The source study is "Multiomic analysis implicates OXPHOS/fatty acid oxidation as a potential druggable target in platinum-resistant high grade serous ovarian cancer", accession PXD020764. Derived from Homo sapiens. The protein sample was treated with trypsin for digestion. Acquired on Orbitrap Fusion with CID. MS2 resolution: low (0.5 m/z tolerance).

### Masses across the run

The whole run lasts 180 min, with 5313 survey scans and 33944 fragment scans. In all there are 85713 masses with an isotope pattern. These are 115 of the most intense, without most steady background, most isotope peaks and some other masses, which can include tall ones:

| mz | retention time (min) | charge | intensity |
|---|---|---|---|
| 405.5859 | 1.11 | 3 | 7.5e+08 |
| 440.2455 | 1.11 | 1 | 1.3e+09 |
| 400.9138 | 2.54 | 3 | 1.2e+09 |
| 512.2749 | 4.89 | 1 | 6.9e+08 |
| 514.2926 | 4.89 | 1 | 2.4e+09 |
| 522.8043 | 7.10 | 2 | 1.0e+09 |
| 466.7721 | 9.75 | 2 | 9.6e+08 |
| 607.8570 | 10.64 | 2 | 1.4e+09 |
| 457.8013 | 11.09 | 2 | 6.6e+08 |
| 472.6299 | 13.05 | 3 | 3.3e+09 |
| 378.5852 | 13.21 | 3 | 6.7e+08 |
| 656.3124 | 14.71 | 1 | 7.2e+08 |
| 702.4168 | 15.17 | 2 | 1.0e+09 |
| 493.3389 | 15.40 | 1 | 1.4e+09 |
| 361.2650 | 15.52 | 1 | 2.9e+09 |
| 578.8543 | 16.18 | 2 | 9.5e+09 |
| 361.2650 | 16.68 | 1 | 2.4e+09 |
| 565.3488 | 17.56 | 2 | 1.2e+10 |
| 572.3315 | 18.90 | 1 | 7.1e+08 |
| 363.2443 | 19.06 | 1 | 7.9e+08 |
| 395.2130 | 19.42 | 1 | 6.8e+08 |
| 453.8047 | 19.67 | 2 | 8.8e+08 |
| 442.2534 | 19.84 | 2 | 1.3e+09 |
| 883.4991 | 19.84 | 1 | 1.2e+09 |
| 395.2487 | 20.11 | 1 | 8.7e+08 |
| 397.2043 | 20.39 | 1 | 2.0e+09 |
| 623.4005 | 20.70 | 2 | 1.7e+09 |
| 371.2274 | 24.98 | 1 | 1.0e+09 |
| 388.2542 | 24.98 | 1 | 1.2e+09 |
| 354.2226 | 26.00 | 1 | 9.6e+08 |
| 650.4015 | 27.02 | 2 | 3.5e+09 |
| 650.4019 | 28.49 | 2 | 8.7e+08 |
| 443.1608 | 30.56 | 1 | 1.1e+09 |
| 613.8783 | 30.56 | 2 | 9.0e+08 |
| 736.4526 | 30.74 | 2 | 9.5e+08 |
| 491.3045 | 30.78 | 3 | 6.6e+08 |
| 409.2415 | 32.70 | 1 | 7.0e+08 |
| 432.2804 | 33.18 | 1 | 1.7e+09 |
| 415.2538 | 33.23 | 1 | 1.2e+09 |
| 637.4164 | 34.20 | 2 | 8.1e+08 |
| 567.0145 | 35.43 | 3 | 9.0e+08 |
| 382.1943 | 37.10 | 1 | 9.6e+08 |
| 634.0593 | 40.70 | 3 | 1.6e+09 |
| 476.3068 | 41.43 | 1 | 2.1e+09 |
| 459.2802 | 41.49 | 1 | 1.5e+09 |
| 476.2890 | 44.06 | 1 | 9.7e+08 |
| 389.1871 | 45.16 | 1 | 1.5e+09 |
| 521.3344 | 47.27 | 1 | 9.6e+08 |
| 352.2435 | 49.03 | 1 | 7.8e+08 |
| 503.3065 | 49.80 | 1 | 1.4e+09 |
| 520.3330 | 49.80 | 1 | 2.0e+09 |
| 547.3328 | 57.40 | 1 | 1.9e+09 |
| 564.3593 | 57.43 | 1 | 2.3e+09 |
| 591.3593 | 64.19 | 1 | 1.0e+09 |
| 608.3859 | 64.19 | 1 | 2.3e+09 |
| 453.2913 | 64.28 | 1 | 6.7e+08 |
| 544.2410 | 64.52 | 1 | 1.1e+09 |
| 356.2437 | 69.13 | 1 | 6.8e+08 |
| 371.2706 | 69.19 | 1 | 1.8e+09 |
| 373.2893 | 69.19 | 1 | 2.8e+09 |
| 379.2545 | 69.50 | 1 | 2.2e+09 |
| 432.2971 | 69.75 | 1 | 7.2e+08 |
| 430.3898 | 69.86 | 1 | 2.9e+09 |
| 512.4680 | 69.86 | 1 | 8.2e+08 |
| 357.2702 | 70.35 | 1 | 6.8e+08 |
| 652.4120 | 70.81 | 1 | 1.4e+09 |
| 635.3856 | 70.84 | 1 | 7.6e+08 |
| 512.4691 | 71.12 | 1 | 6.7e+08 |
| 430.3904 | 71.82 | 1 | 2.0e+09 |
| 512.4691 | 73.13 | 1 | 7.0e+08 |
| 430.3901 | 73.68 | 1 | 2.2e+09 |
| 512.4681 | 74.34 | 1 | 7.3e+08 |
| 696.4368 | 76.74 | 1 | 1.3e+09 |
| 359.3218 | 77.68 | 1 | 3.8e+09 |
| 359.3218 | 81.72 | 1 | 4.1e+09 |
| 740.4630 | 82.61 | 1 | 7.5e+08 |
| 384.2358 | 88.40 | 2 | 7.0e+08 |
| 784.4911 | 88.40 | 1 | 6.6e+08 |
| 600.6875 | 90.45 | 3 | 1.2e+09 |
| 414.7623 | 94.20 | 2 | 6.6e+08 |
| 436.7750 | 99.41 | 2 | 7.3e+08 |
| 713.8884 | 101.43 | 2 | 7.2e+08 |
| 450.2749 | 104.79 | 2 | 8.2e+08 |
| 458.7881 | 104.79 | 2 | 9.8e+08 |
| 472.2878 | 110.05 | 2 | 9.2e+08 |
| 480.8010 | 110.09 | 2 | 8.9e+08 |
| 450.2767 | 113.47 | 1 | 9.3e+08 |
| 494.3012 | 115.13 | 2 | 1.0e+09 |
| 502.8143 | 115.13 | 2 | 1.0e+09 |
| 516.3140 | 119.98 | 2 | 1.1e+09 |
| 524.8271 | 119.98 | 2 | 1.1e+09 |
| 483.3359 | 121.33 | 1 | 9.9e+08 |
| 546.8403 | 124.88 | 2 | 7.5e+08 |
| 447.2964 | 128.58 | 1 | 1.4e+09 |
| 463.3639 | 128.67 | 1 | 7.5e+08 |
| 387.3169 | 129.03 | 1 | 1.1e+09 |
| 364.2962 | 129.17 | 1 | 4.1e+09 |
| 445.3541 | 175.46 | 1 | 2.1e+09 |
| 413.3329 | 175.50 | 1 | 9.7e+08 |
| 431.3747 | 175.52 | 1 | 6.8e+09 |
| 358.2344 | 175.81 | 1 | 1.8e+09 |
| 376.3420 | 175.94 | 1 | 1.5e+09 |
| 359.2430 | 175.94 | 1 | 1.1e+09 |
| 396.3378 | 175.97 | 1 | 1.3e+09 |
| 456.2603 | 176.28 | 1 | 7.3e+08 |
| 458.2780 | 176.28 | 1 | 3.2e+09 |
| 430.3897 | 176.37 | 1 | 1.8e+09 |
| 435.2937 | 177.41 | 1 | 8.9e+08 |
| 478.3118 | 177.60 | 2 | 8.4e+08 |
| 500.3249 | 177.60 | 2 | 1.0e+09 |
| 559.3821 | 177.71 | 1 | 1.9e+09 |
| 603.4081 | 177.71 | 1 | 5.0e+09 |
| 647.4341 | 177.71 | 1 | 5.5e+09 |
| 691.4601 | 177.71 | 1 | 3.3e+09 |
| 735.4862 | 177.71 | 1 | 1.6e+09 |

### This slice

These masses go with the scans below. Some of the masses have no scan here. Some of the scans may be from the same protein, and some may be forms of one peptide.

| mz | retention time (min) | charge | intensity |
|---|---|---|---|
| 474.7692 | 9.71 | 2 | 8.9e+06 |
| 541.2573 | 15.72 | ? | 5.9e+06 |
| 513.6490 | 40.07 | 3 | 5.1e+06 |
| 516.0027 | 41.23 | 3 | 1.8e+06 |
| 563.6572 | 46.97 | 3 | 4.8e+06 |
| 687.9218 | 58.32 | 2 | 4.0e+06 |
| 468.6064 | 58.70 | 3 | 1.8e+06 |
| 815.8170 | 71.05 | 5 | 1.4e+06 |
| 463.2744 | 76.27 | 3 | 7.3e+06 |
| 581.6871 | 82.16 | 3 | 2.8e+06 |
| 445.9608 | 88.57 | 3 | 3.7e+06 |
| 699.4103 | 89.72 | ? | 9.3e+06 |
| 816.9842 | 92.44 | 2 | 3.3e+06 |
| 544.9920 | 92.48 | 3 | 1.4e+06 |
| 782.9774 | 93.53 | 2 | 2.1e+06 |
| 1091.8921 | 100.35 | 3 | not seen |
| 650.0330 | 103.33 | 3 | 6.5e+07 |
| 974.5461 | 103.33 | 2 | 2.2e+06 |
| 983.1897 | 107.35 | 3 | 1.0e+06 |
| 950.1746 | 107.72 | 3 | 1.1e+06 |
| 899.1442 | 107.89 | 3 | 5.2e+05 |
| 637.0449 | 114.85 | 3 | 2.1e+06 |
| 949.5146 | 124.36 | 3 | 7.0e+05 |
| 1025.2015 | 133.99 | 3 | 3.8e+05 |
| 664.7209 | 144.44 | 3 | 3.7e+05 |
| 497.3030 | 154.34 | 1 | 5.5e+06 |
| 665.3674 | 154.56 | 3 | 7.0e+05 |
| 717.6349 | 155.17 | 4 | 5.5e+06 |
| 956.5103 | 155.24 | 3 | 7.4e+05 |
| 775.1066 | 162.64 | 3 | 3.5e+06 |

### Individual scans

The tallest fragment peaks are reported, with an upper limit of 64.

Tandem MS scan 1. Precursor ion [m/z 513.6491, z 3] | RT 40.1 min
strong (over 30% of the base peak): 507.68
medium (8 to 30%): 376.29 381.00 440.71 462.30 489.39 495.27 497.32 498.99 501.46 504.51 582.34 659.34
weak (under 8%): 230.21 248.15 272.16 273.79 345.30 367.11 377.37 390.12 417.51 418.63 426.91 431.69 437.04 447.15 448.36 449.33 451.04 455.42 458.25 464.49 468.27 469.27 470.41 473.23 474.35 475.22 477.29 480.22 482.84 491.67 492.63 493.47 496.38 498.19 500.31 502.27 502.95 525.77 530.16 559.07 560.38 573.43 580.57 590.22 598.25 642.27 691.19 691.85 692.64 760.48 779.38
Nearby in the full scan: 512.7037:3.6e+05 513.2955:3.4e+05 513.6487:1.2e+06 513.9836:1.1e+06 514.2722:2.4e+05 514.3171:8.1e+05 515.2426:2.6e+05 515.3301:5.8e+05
Peak annotations: 376.29 y1 | 377.37 y1 iso1 | 381.00 y4^2 | 458.25 b2 | 489.39 y2 | 507.68 precursor-18^3 | 582.34 b8^2 | 659.34 y3 | 760.48 y4 | 779.38 b5
First choice: (tmt)-DLPSHTK(ac)IK(tmt), probability 0.99

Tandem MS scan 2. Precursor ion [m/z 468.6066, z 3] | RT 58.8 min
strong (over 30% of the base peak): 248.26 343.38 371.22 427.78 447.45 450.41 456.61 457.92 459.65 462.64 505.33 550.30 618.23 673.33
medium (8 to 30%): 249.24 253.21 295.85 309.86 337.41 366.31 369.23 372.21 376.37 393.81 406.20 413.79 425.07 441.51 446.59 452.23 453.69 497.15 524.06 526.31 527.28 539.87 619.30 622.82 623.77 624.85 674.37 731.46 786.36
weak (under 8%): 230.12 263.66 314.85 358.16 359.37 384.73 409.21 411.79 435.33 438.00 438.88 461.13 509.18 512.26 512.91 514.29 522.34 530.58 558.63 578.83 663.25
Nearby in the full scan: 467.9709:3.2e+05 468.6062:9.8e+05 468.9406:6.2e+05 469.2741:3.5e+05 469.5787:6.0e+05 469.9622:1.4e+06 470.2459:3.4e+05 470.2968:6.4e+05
Peak annotations: 263.66 y4^2 | 337.41 y5^2 | 358.16 b1 | 366.31 b4^2 | 393.81 y6^2 | 425.07 y3 | 450.41 y7^2 | 462.64 precursor-18^3 | 505.33 b2 | 524.06 y8^2 | 526.31 y4 | 527.28 y4 iso1 | 618.23 b3 | 619.30 b3 iso1 | 673.33 y5 | 674.37 y5 iso1 | 731.46 b4 | 786.36 y6
First choice: (tmt)-QM(ox)LLFTHIR, probability 0.99

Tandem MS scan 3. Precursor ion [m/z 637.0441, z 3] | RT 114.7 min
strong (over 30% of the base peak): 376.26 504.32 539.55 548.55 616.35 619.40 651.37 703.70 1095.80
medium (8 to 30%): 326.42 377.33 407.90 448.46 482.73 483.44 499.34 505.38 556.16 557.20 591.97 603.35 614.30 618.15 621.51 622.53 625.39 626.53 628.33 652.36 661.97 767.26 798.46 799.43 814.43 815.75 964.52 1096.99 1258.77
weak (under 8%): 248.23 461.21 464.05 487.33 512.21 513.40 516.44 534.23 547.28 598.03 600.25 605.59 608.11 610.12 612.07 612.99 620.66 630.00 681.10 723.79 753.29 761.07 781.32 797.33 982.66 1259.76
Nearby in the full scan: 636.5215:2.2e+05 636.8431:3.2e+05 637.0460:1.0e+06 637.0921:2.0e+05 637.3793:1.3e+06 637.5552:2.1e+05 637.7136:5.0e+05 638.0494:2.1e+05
Peak annotations: 326.42 y3^2 | 376.26 y1 | 377.33 y1 iso1 | 407.90 y4^2 | 448.46 b6^2 | 482.73 b7-18^2 | 487.33 y2-17 | 504.32 y2 | 505.38 y2 iso1 | 539.55 b8-18^2 | 547.28 y7-18^2 | 548.55 b8^2 | 556.16 y7^2 | 614.30 y8^2 | 626.53 b3 | 630.00 b9^2 | 651.37 y3 | 652.36 y3 iso1 | 703.70 b10^2 | 767.26 b11^2 | 797.33 y4-17 | 798.46 b5 | 799.43 b5 iso1 | 814.43 y4 | 964.52 b7-18 | 982.66 b7 | 1095.80 b8 | 1096.99 b8 iso1 | 1258.77 b9 | 1259.76 b9 iso1
First choice: (tmt)-LK(ac)IGDPSLYFQK(tmt), probability 0.99

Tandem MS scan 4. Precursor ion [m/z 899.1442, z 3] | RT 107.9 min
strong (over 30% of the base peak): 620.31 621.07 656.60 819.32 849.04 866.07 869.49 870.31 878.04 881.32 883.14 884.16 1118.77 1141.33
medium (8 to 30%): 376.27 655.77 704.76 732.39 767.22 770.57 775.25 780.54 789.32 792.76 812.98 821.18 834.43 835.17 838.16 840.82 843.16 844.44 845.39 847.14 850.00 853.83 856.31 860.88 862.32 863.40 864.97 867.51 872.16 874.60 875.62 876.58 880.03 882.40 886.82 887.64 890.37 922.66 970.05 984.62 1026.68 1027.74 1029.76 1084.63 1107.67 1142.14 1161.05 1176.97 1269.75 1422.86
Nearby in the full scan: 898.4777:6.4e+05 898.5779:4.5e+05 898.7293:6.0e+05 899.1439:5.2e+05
Peak annotations: 376.27 y1 | 732.39 b4 | 780.54 b11-18^2 or y18^3 | 789.32 b11^2 | 838.16 b12^2 | 845.39 b5 | 887.64 b13^2 | 922.66 y6 | 1107.67 b7 | 1118.77 y8
First choice: (tmt)-QNFLLFDMTTHPVTNTTEK(tmt), probability 0.90

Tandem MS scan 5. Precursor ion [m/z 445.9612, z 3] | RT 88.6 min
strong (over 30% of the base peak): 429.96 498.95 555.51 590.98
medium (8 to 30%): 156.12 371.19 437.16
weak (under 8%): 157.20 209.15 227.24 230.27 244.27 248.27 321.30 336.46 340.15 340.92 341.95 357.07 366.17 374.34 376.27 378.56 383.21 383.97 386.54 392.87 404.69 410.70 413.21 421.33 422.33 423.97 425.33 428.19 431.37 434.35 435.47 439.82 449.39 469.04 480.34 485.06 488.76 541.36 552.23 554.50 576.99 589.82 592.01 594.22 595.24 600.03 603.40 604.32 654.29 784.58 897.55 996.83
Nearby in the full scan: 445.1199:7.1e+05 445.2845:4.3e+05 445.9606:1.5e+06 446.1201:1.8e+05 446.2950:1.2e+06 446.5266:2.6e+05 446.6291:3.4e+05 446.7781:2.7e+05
Peak annotations: 156.12 y1 | 227.24 y2 | 392.87 b5^2 | 421.33 y4-18 | 425.33 y8^2 | 498.95 b7^2 | 555.51 b8^2 | 590.98 b9^2 | 996.83 b7
First choice: (tmt)-RTLALLVLAH, probability 0.99

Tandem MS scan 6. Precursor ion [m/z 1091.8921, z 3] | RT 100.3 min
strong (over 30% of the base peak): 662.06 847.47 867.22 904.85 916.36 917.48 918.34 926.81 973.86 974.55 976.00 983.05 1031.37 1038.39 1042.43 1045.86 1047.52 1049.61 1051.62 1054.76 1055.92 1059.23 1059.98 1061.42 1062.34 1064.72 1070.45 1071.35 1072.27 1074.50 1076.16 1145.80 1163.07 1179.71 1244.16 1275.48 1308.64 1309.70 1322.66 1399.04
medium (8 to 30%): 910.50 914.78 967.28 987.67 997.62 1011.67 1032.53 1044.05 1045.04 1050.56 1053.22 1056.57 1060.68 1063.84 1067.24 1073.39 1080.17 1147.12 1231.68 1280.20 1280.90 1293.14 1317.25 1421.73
Peak annotations: 662.06 b9^2 | 916.36 y5 | 926.81 b14^2 | 976.00 y14^2 | 983.05 b15^2 | 1063.84 b7 | 1064.72 b16^2 | 1145.80 y7 | 1308.64 y8 | 1309.70 y8 iso1 | 1317.25 b20^2 | 1322.66 b9 | 1399.04 b21^2 | 1421.73 y9
First choice: (tmt)-IDAHLNK(ac)VC(cam)PTTETIYNDEFYTK(tmt) selected as M+1, probability 0.90

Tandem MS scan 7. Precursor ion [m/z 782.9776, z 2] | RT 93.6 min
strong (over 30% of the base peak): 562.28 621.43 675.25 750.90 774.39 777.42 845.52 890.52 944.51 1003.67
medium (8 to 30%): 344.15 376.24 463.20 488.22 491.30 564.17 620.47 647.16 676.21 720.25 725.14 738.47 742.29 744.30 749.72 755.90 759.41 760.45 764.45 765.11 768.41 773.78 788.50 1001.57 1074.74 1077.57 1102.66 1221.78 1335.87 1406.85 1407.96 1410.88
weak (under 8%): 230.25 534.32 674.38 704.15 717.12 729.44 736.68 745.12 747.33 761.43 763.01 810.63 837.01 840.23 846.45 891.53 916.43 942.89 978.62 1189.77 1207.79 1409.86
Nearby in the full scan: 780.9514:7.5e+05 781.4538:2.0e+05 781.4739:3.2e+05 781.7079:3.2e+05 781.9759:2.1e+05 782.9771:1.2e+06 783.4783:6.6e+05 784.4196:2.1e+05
Peak annotations: 344.15 b1 | 376.24 y1 | 463.20 y2 or a2 | 491.30 b2 | 534.32 a3 | 562.28 b3 | 564.17 y3 | 621.43 y4 | 675.25 b4 | 676.21 b4 iso1 | 720.25 y5 | 759.41 y6-18 | 760.45 y6-17 or a5 | 774.39 precursor-18^2 | 777.42 y6 | 788.50 b5 | 845.52 b6 | 846.45 b6 iso1 | 890.52 y7 | 891.53 y7 iso1 | 916.43 a7 | 944.51 b7 | 1001.57 b8 | 1003.67 y8 | 1074.74 y9 | 1102.66 b9 | 1189.77 b10 | 1221.78 y10
First choice: (tmt)-NFALLGVGTSK(tmt), probability 0.99

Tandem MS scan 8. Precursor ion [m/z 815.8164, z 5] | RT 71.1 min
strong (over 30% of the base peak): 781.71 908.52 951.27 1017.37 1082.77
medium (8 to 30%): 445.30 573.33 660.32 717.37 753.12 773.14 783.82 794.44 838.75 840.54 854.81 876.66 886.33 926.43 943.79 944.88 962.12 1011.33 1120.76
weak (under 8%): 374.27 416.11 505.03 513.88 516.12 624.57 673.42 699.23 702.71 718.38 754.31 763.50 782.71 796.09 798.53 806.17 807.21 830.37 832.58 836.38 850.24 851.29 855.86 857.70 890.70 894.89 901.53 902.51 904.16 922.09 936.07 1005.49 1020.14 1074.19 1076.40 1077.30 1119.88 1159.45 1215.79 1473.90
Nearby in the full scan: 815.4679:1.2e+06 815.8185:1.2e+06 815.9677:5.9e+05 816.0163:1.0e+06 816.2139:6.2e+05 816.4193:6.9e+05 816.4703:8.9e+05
Peak annotations: 374.27 y4 | 445.30 y5 | 513.88 y12^2 | 573.33 y7 | 660.32 y8 | 717.37 y9 | 718.38 y9 iso1 | 753.12 b12^2 | 781.71 b13^2 | 830.37 y10 | 838.75 y25^3 | 876.66 a6 | 936.07 b16^2 | 951.27 b24^3
First choice: (tmt)-NRPPLPAGTNSK(ac)GPPDFSSDEEREPTPVLGSGAAAAGR selected as M+1, probability 0.98

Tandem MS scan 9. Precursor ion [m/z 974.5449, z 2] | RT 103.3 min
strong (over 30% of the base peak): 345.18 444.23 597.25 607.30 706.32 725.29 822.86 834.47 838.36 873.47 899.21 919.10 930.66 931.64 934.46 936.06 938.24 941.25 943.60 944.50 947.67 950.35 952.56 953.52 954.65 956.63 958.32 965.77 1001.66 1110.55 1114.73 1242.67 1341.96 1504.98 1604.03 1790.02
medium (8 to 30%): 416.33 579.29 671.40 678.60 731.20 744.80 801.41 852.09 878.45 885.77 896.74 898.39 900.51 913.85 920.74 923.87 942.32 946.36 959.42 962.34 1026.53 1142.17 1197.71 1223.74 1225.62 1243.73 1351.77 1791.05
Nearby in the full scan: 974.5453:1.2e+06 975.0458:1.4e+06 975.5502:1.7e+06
Peak annotations: 345.18 b1 | 416.33 a2 | 444.23 b2 | 579.29 a3 or y5-18 | 597.25 y5 | 607.30 b3 | 671.40 y11^2 | 678.60 a4 | 706.32 b4 | 725.29 y6 | 801.41 b11^2 | 834.47 b5 | 838.36 y7 | 852.09 b12^2 | 947.67 b6 | 965.77 precursor-18^2 | 1001.66 y8 | 1110.55 b7 | 1114.73 y9 | 1223.74 b8 | 1225.62 y10-17 | 1242.67 y10 | 1243.73 y10 iso1 | 1341.96 y11 | 1351.77 b9 | 1504.98 y12 | 1604.03 y13
First choice: (tmt)-DVYVQLYLQHLTAR, probability 0.99

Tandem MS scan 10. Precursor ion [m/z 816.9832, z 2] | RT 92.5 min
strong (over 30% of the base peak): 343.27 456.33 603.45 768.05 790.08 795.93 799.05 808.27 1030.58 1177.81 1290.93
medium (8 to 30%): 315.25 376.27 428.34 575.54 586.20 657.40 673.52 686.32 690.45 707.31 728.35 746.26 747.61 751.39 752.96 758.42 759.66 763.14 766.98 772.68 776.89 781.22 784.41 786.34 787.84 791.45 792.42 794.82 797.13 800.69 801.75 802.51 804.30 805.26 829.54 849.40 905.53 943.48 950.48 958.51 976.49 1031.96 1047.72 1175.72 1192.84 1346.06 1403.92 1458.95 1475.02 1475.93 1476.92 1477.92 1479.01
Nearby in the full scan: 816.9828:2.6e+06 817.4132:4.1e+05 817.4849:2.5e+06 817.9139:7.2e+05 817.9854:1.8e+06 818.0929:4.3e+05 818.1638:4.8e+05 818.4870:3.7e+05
Peak annotations: 315.25 a1 | 343.27 b1 | 428.34 a2 | 456.33 b2 | 575.54 a3 | 586.20 y4 | 603.45 b3 | 657.40 y5 | 690.45 b4 | 728.35 y6 | 786.34 b5-18 | 804.30 b5 | 808.27 precursor-18^2 | 829.54 y7 | 905.53 b6 | 943.48 y8 | 958.51 b7-18 | 976.49 b7 | 1030.58 y9 | 1047.72 b8 | 1175.72 b9 | 1177.81 y10 | 1290.93 y11 | 1458.95 b11
First choice: (tmt)-LLFSNTAAQK(ac)LR, probability 0.99

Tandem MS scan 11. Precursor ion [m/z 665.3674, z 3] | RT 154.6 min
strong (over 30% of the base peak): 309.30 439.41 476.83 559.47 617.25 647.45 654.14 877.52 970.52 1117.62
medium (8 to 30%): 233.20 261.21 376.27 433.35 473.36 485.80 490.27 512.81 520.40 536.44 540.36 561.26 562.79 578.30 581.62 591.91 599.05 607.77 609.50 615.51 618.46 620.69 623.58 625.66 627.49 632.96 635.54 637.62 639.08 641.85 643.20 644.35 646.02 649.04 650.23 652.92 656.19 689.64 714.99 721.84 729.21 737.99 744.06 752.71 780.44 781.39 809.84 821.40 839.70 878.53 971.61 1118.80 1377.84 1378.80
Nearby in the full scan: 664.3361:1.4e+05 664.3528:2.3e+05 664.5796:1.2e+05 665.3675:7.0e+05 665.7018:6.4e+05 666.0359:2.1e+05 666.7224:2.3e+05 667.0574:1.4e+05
Peak annotations: 309.30 y4^2 | 376.27 y1 | 433.35 y2 | 439.41 y6^2 | 476.83 b6-18^2 | 485.80 b6^2 | 512.81 y7^2 | 520.40 y3 | 540.36 b2 | 559.47 b7^2 | 578.30 y8^2 | 599.05 b8-18^2 | 607.77 b8^2 | 617.25 y4 | 689.64 b9^2 | 737.99 b10^2 | 780.44 y5 | 809.84 b12^2 or y12^2 | 821.40 b5-18 | 877.52 y6 | 878.53 y6 iso1 | 970.52 b6 | 971.61 b6 iso1 | 1117.62 b7 | 1118.80 b7 iso1 | 1377.84 b9 | 1378.80 b9 iso1
First choice: (tmt)-FYVLSMFPYPSGK(tmt), probability 0.99

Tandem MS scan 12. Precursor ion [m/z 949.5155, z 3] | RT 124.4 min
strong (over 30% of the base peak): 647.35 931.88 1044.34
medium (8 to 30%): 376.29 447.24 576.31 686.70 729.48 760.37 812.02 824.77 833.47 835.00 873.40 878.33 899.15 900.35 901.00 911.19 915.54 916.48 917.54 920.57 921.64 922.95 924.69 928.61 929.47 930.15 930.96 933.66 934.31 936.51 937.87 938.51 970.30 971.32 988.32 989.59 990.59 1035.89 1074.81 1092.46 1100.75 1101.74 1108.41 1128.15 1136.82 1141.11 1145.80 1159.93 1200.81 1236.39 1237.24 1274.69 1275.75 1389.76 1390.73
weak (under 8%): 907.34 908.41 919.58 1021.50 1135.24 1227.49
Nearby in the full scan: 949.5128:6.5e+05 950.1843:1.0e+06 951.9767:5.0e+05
Peak annotations: 376.29 y1 | 447.24 y2 | 576.31 y3 | 647.35 y4 | 729.48 y12^2 or y18^3 | 760.37 y5 | 873.40 y6 | 930.96 b15^2 | 989.59 b7 | 990.59 b7 iso1 | 1044.34 b17^2 | 1100.75 b18^2 | 1145.80 y9 | 1200.81 b20^2 | 1236.39 b21^2 | 1274.69 b9 | 1389.76 b10 | 1390.73 b10 iso1
First choice: (tmt)-NGFIQSLK(ac)DDPSQSANLLAEAK(tmt), probability 0.99

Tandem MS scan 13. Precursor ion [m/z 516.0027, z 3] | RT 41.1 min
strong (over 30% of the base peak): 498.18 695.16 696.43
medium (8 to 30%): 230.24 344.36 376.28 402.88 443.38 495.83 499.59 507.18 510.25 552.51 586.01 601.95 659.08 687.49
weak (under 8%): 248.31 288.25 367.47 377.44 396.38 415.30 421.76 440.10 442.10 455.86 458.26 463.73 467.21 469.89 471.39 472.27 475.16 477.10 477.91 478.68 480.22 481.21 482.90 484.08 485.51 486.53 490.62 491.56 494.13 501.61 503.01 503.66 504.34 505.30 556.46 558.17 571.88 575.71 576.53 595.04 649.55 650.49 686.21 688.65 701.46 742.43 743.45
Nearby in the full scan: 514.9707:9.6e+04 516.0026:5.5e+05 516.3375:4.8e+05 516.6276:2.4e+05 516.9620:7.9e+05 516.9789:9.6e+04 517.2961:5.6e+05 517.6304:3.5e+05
Peak annotations: 344.36 b1 | 376.28 y1 | 377.44 y1 iso1 | 402.88 y3^2 | 443.38 b2 | 495.83 y5^2 | 510.25 precursor-18^3 | 552.51 y6^2 | 556.46 b3 | 586.01 b7^2 | 601.95 y7^2 | 742.43 b5 | 743.45 b5 iso1
First choice: (tmt)-NVLGEAK(tmt)K(tmt), probability 0.99

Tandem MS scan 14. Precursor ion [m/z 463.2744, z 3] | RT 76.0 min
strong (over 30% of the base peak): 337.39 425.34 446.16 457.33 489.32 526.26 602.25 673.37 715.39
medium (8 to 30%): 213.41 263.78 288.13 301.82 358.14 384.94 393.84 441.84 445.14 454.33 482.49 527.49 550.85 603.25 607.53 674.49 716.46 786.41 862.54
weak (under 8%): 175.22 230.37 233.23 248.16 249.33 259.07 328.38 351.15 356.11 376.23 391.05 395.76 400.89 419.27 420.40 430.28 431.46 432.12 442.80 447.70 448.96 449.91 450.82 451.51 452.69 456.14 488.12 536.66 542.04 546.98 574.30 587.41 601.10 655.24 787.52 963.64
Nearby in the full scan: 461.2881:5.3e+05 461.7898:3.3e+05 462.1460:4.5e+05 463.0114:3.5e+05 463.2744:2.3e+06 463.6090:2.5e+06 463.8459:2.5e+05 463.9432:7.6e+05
Compared with scan 2, this peptide measures about 16.00 Da lighter. The peaks in common include that scan's b1, y3, y4, y4^2, y5, y5^2, y6 and y6^2. Moved by the same mass: that scan's b2 to 489.32, b3 to 602.25, b4 to 715.39.
Peak annotations: 175.22 y1 | 213.41 y3^2 | 263.78 y4^2 | 288.13 y2 | 301.82 b3^2 | 337.39 y5^2 | 358.14 b1 | 393.84 y6^2 | 425.34 y3 | 457.33 precursor-18^3 | 482.49 b6^2 | 489.32 b2 | 526.26 y4 | 550.85 b7^2 | 574.30 a3 | 602.25 b3 | 603.25 b3 iso1 | 607.53 b8^2 | 673.37 y5 | 674.49 y5 iso1 | 715.39 b4 | 716.46 b4 iso1 | 786.41 y6 | 787.52 y6 iso1 | 862.54 b5 | 963.64 b6
First choice: (tmt)-QMLLFTHIR, probability 0.99

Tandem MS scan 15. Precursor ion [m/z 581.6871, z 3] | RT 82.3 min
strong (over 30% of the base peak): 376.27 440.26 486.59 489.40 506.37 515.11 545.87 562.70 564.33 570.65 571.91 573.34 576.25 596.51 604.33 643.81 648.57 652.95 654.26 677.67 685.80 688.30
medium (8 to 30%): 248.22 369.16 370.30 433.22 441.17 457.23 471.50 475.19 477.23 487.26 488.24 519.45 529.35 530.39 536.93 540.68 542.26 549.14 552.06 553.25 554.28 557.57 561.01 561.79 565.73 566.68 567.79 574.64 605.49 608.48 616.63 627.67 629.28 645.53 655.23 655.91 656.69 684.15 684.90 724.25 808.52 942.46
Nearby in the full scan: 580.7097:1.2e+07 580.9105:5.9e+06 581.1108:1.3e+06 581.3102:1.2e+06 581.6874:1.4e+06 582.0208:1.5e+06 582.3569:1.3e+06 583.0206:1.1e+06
Peak annotations: none made
First choice: no confident match

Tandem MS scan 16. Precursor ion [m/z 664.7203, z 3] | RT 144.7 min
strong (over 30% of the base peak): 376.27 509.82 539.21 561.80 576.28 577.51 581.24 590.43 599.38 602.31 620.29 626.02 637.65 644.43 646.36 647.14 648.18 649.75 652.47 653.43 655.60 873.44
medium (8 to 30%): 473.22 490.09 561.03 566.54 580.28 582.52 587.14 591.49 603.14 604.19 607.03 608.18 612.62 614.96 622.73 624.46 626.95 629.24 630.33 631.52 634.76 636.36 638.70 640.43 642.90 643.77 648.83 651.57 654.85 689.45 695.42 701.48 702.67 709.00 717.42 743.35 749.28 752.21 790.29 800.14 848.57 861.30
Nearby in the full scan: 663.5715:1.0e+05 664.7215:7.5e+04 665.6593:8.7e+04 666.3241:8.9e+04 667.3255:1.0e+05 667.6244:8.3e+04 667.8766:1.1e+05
Peak annotations: 509.82 b8^2 | 566.54 b9^2 | 576.28 y4 | 602.31 b10^2 | 652.47 b11^2 | 689.45 y5 | 701.48 y13^2 | 709.00 b12^2 | 790.29 y6 | 848.57 b6 | 861.30 y7
First choice: (tmt)-FTLGTVLGLATLHTYR, probability 0.90

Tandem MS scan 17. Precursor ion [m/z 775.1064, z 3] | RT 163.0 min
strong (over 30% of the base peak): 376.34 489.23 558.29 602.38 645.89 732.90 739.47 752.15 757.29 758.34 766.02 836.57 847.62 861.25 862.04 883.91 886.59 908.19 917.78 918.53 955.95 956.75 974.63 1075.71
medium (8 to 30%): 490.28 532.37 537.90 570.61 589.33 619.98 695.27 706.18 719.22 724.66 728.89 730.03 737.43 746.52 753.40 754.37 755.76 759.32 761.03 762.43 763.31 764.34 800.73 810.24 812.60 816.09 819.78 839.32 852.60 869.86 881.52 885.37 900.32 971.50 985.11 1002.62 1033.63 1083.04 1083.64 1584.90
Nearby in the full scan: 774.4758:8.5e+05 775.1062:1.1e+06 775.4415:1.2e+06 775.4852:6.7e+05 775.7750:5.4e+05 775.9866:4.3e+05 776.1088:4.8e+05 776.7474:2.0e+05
Peak annotations: 376.34 y1 | 489.23 y2 | 490.28 y2 iso1 | 532.37 b7^2 | 558.29 b3 | 589.33 b8^2 or y12^3 | 602.38 y3 | 645.89 b9^2 | 719.22 b10^2 | 739.47 y4 | 852.60 b12-18^2 | 861.25 b12^2 | 883.91 y12^2 | 886.59 y5 | 900.32 b6 | 917.78 b13^2 | 974.63 b14^2 | 1033.63 y6 | 1584.90 b11
First choice: (tmt)-NLTPMNYNIFFHLLK(tmt), probability 0.99

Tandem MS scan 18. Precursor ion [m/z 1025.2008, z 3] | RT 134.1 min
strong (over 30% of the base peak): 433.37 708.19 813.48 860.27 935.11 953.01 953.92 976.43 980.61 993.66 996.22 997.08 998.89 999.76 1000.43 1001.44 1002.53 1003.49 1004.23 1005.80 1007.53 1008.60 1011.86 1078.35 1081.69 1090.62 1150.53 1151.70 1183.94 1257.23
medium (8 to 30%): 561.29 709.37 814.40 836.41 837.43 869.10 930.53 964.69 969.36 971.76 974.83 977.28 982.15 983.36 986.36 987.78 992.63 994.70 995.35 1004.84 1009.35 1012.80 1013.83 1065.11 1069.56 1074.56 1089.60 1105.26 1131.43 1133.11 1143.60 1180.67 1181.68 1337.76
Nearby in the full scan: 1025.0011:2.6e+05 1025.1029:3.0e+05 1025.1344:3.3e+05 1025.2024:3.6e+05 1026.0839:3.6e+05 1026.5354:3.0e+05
Peak annotations: 433.37 y2 | 561.29 y3 | 708.19 y4 | 813.48 b6 | 814.40 b6 iso1 | 836.41 y5 | 869.10 b14^2 | 935.11 y14^2 | 953.01 b15-18^2 | 964.69 y6 | 976.43 b7 | 977.28 b7 iso1 | 992.63 y15^2 | 1089.60 b8 | 1150.53 y8 | 1151.70 y8 iso1
First choice: (tmt)-TQLGAIYIDASC(cam)LTWEGQQFQGK(tmt) selected as M+1, probability 0.80 or something unlisted, probability 0.20

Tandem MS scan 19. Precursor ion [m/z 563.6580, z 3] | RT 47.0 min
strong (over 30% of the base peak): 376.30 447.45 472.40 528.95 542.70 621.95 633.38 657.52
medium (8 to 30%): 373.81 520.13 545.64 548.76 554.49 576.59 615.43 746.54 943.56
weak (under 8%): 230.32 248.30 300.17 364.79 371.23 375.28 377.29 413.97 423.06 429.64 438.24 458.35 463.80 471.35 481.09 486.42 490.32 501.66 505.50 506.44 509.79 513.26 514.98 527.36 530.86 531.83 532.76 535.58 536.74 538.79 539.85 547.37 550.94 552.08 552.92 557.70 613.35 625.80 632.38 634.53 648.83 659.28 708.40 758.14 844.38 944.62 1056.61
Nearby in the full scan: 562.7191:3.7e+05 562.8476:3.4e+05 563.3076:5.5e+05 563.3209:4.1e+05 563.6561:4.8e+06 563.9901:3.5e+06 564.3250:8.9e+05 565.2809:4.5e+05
Peak annotations: 373.81 y5^2 | 376.30 y1 | 377.29 y1 iso1 | 447.45 y2 | 472.40 b7^2 | 520.13 b8-18^2 | 528.95 b8^2 | 530.86 y8^2 | 548.76 b9-18^2 or b9-17^2 | 576.59 y3 | 615.43 y4-18 | 621.95 b10^2 | 633.38 y4 | 634.53 y4 iso1 | 657.52 b11^2 | 746.54 y5 | 844.38 b6 | 943.56 b7 | 944.62 b7 iso1 | 1056.61 b8
First choice: (tmt)-PSQSTNVLGEAK(tmt), probability 0.99

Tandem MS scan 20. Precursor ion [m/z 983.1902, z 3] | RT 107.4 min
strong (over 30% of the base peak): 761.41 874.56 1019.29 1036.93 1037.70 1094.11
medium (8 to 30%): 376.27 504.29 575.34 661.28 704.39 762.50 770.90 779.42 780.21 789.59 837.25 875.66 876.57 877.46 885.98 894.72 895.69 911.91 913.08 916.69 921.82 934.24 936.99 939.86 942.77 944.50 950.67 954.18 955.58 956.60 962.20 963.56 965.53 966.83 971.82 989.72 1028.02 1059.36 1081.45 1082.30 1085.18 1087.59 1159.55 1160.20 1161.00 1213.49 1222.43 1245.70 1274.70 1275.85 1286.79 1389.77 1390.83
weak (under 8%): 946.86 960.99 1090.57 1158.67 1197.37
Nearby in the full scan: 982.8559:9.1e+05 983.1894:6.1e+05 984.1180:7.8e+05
Peak annotations: 376.27 y1 | 504.29 y2 | 575.34 y3 | 661.28 b4 | 704.39 y4 | 761.41 y5 | 762.50 y5 iso1 | 779.42 y13^2 | 837.25 y14^2 | 874.56 y6 | 875.66 y6 iso1 | 876.57 b6 | 894.72 y15^2 or b14^2 | 955.58 y7-18 | 1036.93 b17^2 | 1087.59 y8 | 1158.67 y9 | 1159.55 b8 | 1222.43 b21^2 | 1245.70 y10 | 1274.70 b9 | 1275.85 b9 iso1 | 1389.77 b10 | 1390.83 b10 iso1
First choice: (tmt)-NGFIQSLK(ac)DDPSQSANVLGEAQK(tmt) selected as M+1, probability 0.55 or (tmt)-NGFIQSLK(ac)DDPSQ(deam)SANVLGEAQK(tmt), probability 0.25 or (tmt)-N(deam)GFIQSLK(ac)DDPSQSANVLGEAQK(tmt), probability 0.15
Deamidation and a 13C precursor both add about 1 Da.

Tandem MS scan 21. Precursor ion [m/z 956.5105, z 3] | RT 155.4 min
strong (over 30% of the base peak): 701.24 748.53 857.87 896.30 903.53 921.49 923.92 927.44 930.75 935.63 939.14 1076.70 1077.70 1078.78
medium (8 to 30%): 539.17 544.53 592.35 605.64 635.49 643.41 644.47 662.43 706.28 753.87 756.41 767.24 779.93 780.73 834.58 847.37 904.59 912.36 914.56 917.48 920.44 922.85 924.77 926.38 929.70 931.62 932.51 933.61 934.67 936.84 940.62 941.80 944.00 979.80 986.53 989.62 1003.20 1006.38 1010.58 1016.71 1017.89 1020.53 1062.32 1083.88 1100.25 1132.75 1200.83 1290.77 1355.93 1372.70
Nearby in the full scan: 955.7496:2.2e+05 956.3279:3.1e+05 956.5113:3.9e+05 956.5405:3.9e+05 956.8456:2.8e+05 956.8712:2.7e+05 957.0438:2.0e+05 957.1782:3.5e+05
Peak annotations: 643.41 b5 | 662.43 b11^2 | 748.53 b13^2 | 756.41 b6 | 834.58 y8 | 857.87 y17^2 | 896.30 b16^2 | 903.53 b7 | 926.38 y18^2 | 1016.71 b8 | 1020.53 y9 | 1077.70 y10 | 1078.78 y10 iso1 | 1290.77 b24^2 | 1372.70 y13
First choice: (tmt)-ATAAVIFLHGLGDTGHGWAEAFAGIR, probability 0.99

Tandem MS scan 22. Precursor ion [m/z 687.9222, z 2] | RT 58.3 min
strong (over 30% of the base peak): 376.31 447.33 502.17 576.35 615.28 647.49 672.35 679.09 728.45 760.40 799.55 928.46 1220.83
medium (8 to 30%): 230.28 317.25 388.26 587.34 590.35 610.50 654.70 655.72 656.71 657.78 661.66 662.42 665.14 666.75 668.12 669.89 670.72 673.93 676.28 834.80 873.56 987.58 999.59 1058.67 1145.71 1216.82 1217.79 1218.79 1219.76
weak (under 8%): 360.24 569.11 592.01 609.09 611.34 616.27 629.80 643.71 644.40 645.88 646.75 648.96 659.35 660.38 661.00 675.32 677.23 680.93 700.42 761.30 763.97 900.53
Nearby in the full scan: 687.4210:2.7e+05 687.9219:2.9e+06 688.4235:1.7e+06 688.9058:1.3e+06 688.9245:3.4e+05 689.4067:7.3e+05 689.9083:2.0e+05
Against scan 12, this peptide measures about 1471.69 Da lighter. The peaks in common include that scan's y1, y2, y3, y4, y5 and y6.
Peak annotations: 317.25 b1 | 360.24 a2 | 376.31 y1 | 388.26 b2 | 447.33 y2 | 502.17 b3 | 576.35 y3 | 587.34 a4 | 615.28 b4 | 616.27 b4 iso1 | 647.49 y4 | 679.09 precursor-18^2 | 700.42 a5 | 728.45 b5 | 760.40 y5 | 761.30 y5 iso1 | 799.55 b6 | 873.56 y6 | 900.53 a7 | 928.46 b7 | 987.58 y7 | 999.59 b8 | 1058.67 y8
First choice: (tmt)-SANLLAEAK(tmt), probability 0.99

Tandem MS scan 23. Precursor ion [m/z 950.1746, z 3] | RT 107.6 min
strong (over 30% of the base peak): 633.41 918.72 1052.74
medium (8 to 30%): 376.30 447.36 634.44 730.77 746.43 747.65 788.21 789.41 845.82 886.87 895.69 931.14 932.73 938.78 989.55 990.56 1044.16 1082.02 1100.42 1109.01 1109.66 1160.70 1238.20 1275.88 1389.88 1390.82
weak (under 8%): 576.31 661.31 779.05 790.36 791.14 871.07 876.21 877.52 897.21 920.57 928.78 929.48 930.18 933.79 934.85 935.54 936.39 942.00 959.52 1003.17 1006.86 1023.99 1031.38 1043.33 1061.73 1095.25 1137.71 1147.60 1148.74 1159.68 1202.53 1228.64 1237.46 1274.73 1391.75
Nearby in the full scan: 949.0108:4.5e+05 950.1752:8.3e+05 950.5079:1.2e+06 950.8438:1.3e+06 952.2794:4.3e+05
Against scan 19, this peptide measures about 1159.55 Da heavier. Shared peaks include that scan's y1, y2, y3, y4 and y5. Moved by the same mass, divided by the ion's charge: scan 19's b8^2 to 1109.01 (b18^2 here).
Peak annotations: 376.30 y1 | 447.36 y2 | 576.31 y3 | 633.41 y4 | 634.44 y4 iso1 | 661.31 b4 | 746.43 y5 | 788.21 y13^2 | 789.41 b5 | 790.36 b5 iso1 | 845.82 y14^2 | 959.52 y7 | 989.55 b7 | 990.56 b7 iso1 | 1109.01 b18^2 | 1147.60 y9 | 1148.74 y9 iso1 | 1159.68 b8 | 1274.73 b9 | 1275.88 y10 | 1389.88 b10 | 1390.82 b10 iso1
First choice: (tmt)-NGFIQSLK(ac)DDPSQSTNVLGEAK(tmt), probability 0.99

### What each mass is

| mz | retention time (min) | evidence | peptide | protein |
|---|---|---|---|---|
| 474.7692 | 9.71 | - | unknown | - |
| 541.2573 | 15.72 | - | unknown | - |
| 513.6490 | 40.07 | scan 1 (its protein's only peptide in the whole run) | (tmt)-DLPSHTK(ac)IK(tmt) | CWC15 (rests on one peptide) |
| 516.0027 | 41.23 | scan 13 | (tmt)-NVLGEAK(tmt)K(tmt) | spa of Staphylococcus aureus, a contaminant |
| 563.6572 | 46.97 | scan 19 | (tmt)-PSQSTNVLGEAK(tmt) | spa of Staphylococcus aureus, a contaminant |
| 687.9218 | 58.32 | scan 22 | (tmt)-SANLLAEAK(tmt) | spa of Staphylococcus aureus, a contaminant |
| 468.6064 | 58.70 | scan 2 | (tmt)-QM(ox)LLFTHIR | HUWE1 |
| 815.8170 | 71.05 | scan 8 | (tmt)-NRPPLPAGTNSK(ac)GPPDFSSDEEREPTPVLGSGAAAAGR selected as M+1 | TMPO |
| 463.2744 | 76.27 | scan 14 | (tmt)-QMLLFTHIR | HUWE1 |
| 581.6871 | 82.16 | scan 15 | unknown | - |
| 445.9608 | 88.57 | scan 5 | (tmt)-RTLALLVLAH | GOLPH3L |
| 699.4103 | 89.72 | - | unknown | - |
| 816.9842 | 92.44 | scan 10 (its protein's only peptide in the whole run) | (tmt)-LLFSNTAAQK(ac)LR | SIN3A (rests on one peptide) |
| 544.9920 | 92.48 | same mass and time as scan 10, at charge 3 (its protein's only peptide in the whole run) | (tmt)-LLFSNTAAQK(ac)LR | SIN3A (rests on one peptide) |
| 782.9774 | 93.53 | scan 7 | (tmt)-NFALLGVGTSK(tmt) | UBA6 |
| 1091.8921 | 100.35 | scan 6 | (tmt)-IDAHLNK(ac)VC(cam)PTTETIYNDEFYTK(tmt) selected as M+1 | UBA6 |
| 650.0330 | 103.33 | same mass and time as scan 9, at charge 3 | (tmt)-DVYVQLYLQHLTAR | TMPO |
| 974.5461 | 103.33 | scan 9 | (tmt)-DVYVQLYLQHLTAR | TMPO |
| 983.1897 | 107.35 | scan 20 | (tmt)-NGFIQSLK(ac)DDPSQSANVLGEAQK(tmt) selected as M+1 (uncertain) | spa of Staphylococcus aureus, a contaminant |
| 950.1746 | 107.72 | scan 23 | (tmt)-NGFIQSLK(ac)DDPSQSTNVLGEAK(tmt) | spa of Staphylococcus aureus, a contaminant |
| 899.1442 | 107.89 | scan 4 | (tmt)-QNFLLFDMTTHPVTNTTEK(tmt) | GOLPH3L |
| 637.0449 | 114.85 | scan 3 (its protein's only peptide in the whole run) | (tmt)-LK(ac)IGDPSLYFQK(tmt) | RNASEL (rests on one peptide) |
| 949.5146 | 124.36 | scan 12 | (tmt)-NGFIQSLK(ac)DDPSQSANLLAEAK(tmt) | spa of Staphylococcus aureus, a contaminant |
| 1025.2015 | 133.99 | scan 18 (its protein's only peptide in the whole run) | (tmt)-TQLGAIYIDASC(cam)LTWEGQQFQGK(tmt) selected as M+1 (uncertain) | NUTF2, if the peptide is right (rests on one peptide) |
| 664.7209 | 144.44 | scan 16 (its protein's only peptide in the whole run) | (tmt)-FTLGTVLGLATLHTYR | SPHK2 (rests on one peptide) |
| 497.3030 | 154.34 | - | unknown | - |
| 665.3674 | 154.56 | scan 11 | (tmt)-FYVLSMFPYPSGK(tmt) | LARS2 |
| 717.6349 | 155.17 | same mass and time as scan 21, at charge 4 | (tmt)-ATAAVIFLHGLGDTGHGWAEAFAGIR | LYPLA1 |
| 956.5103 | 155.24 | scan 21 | (tmt)-ATAAVIFLHGLGDTGHGWAEAFAGIR | LYPLA1 |
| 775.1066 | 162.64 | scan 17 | (tmt)-NLTPMNYNIFFHLLK(tmt) | TFB2M |

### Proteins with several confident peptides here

- Scans 4 and 5: 2 peptides of Golgi phosphoprotein 3-like (GOLPH3L, Q9H4A5). These scans cover residues 178-196 and 221-230 of its 285 residues.
- Scans 6 and 7: 2 peptides of Ubiquitin-like modifier-activating enzyme 6 (UBA6, A0AVT1). These scans cover residues 478-488 and 538-560 of its 1052 residues.
- Scans 8 and 9: 2 peptides of Lamina-associated polypeptide 2, isoform alpha (TMPO, P42166). These scans cover residues 35-86 of its 694 residues.
- Scans 12, 13, 19, 20, 22 and 23: 6 peptides of Immunoglobulin G-binding protein A (spa, P38507, Staphylococcus aureus), a common contaminant. These scans cover residues 62-84, 123-145 and 181-202 of its 508 residues.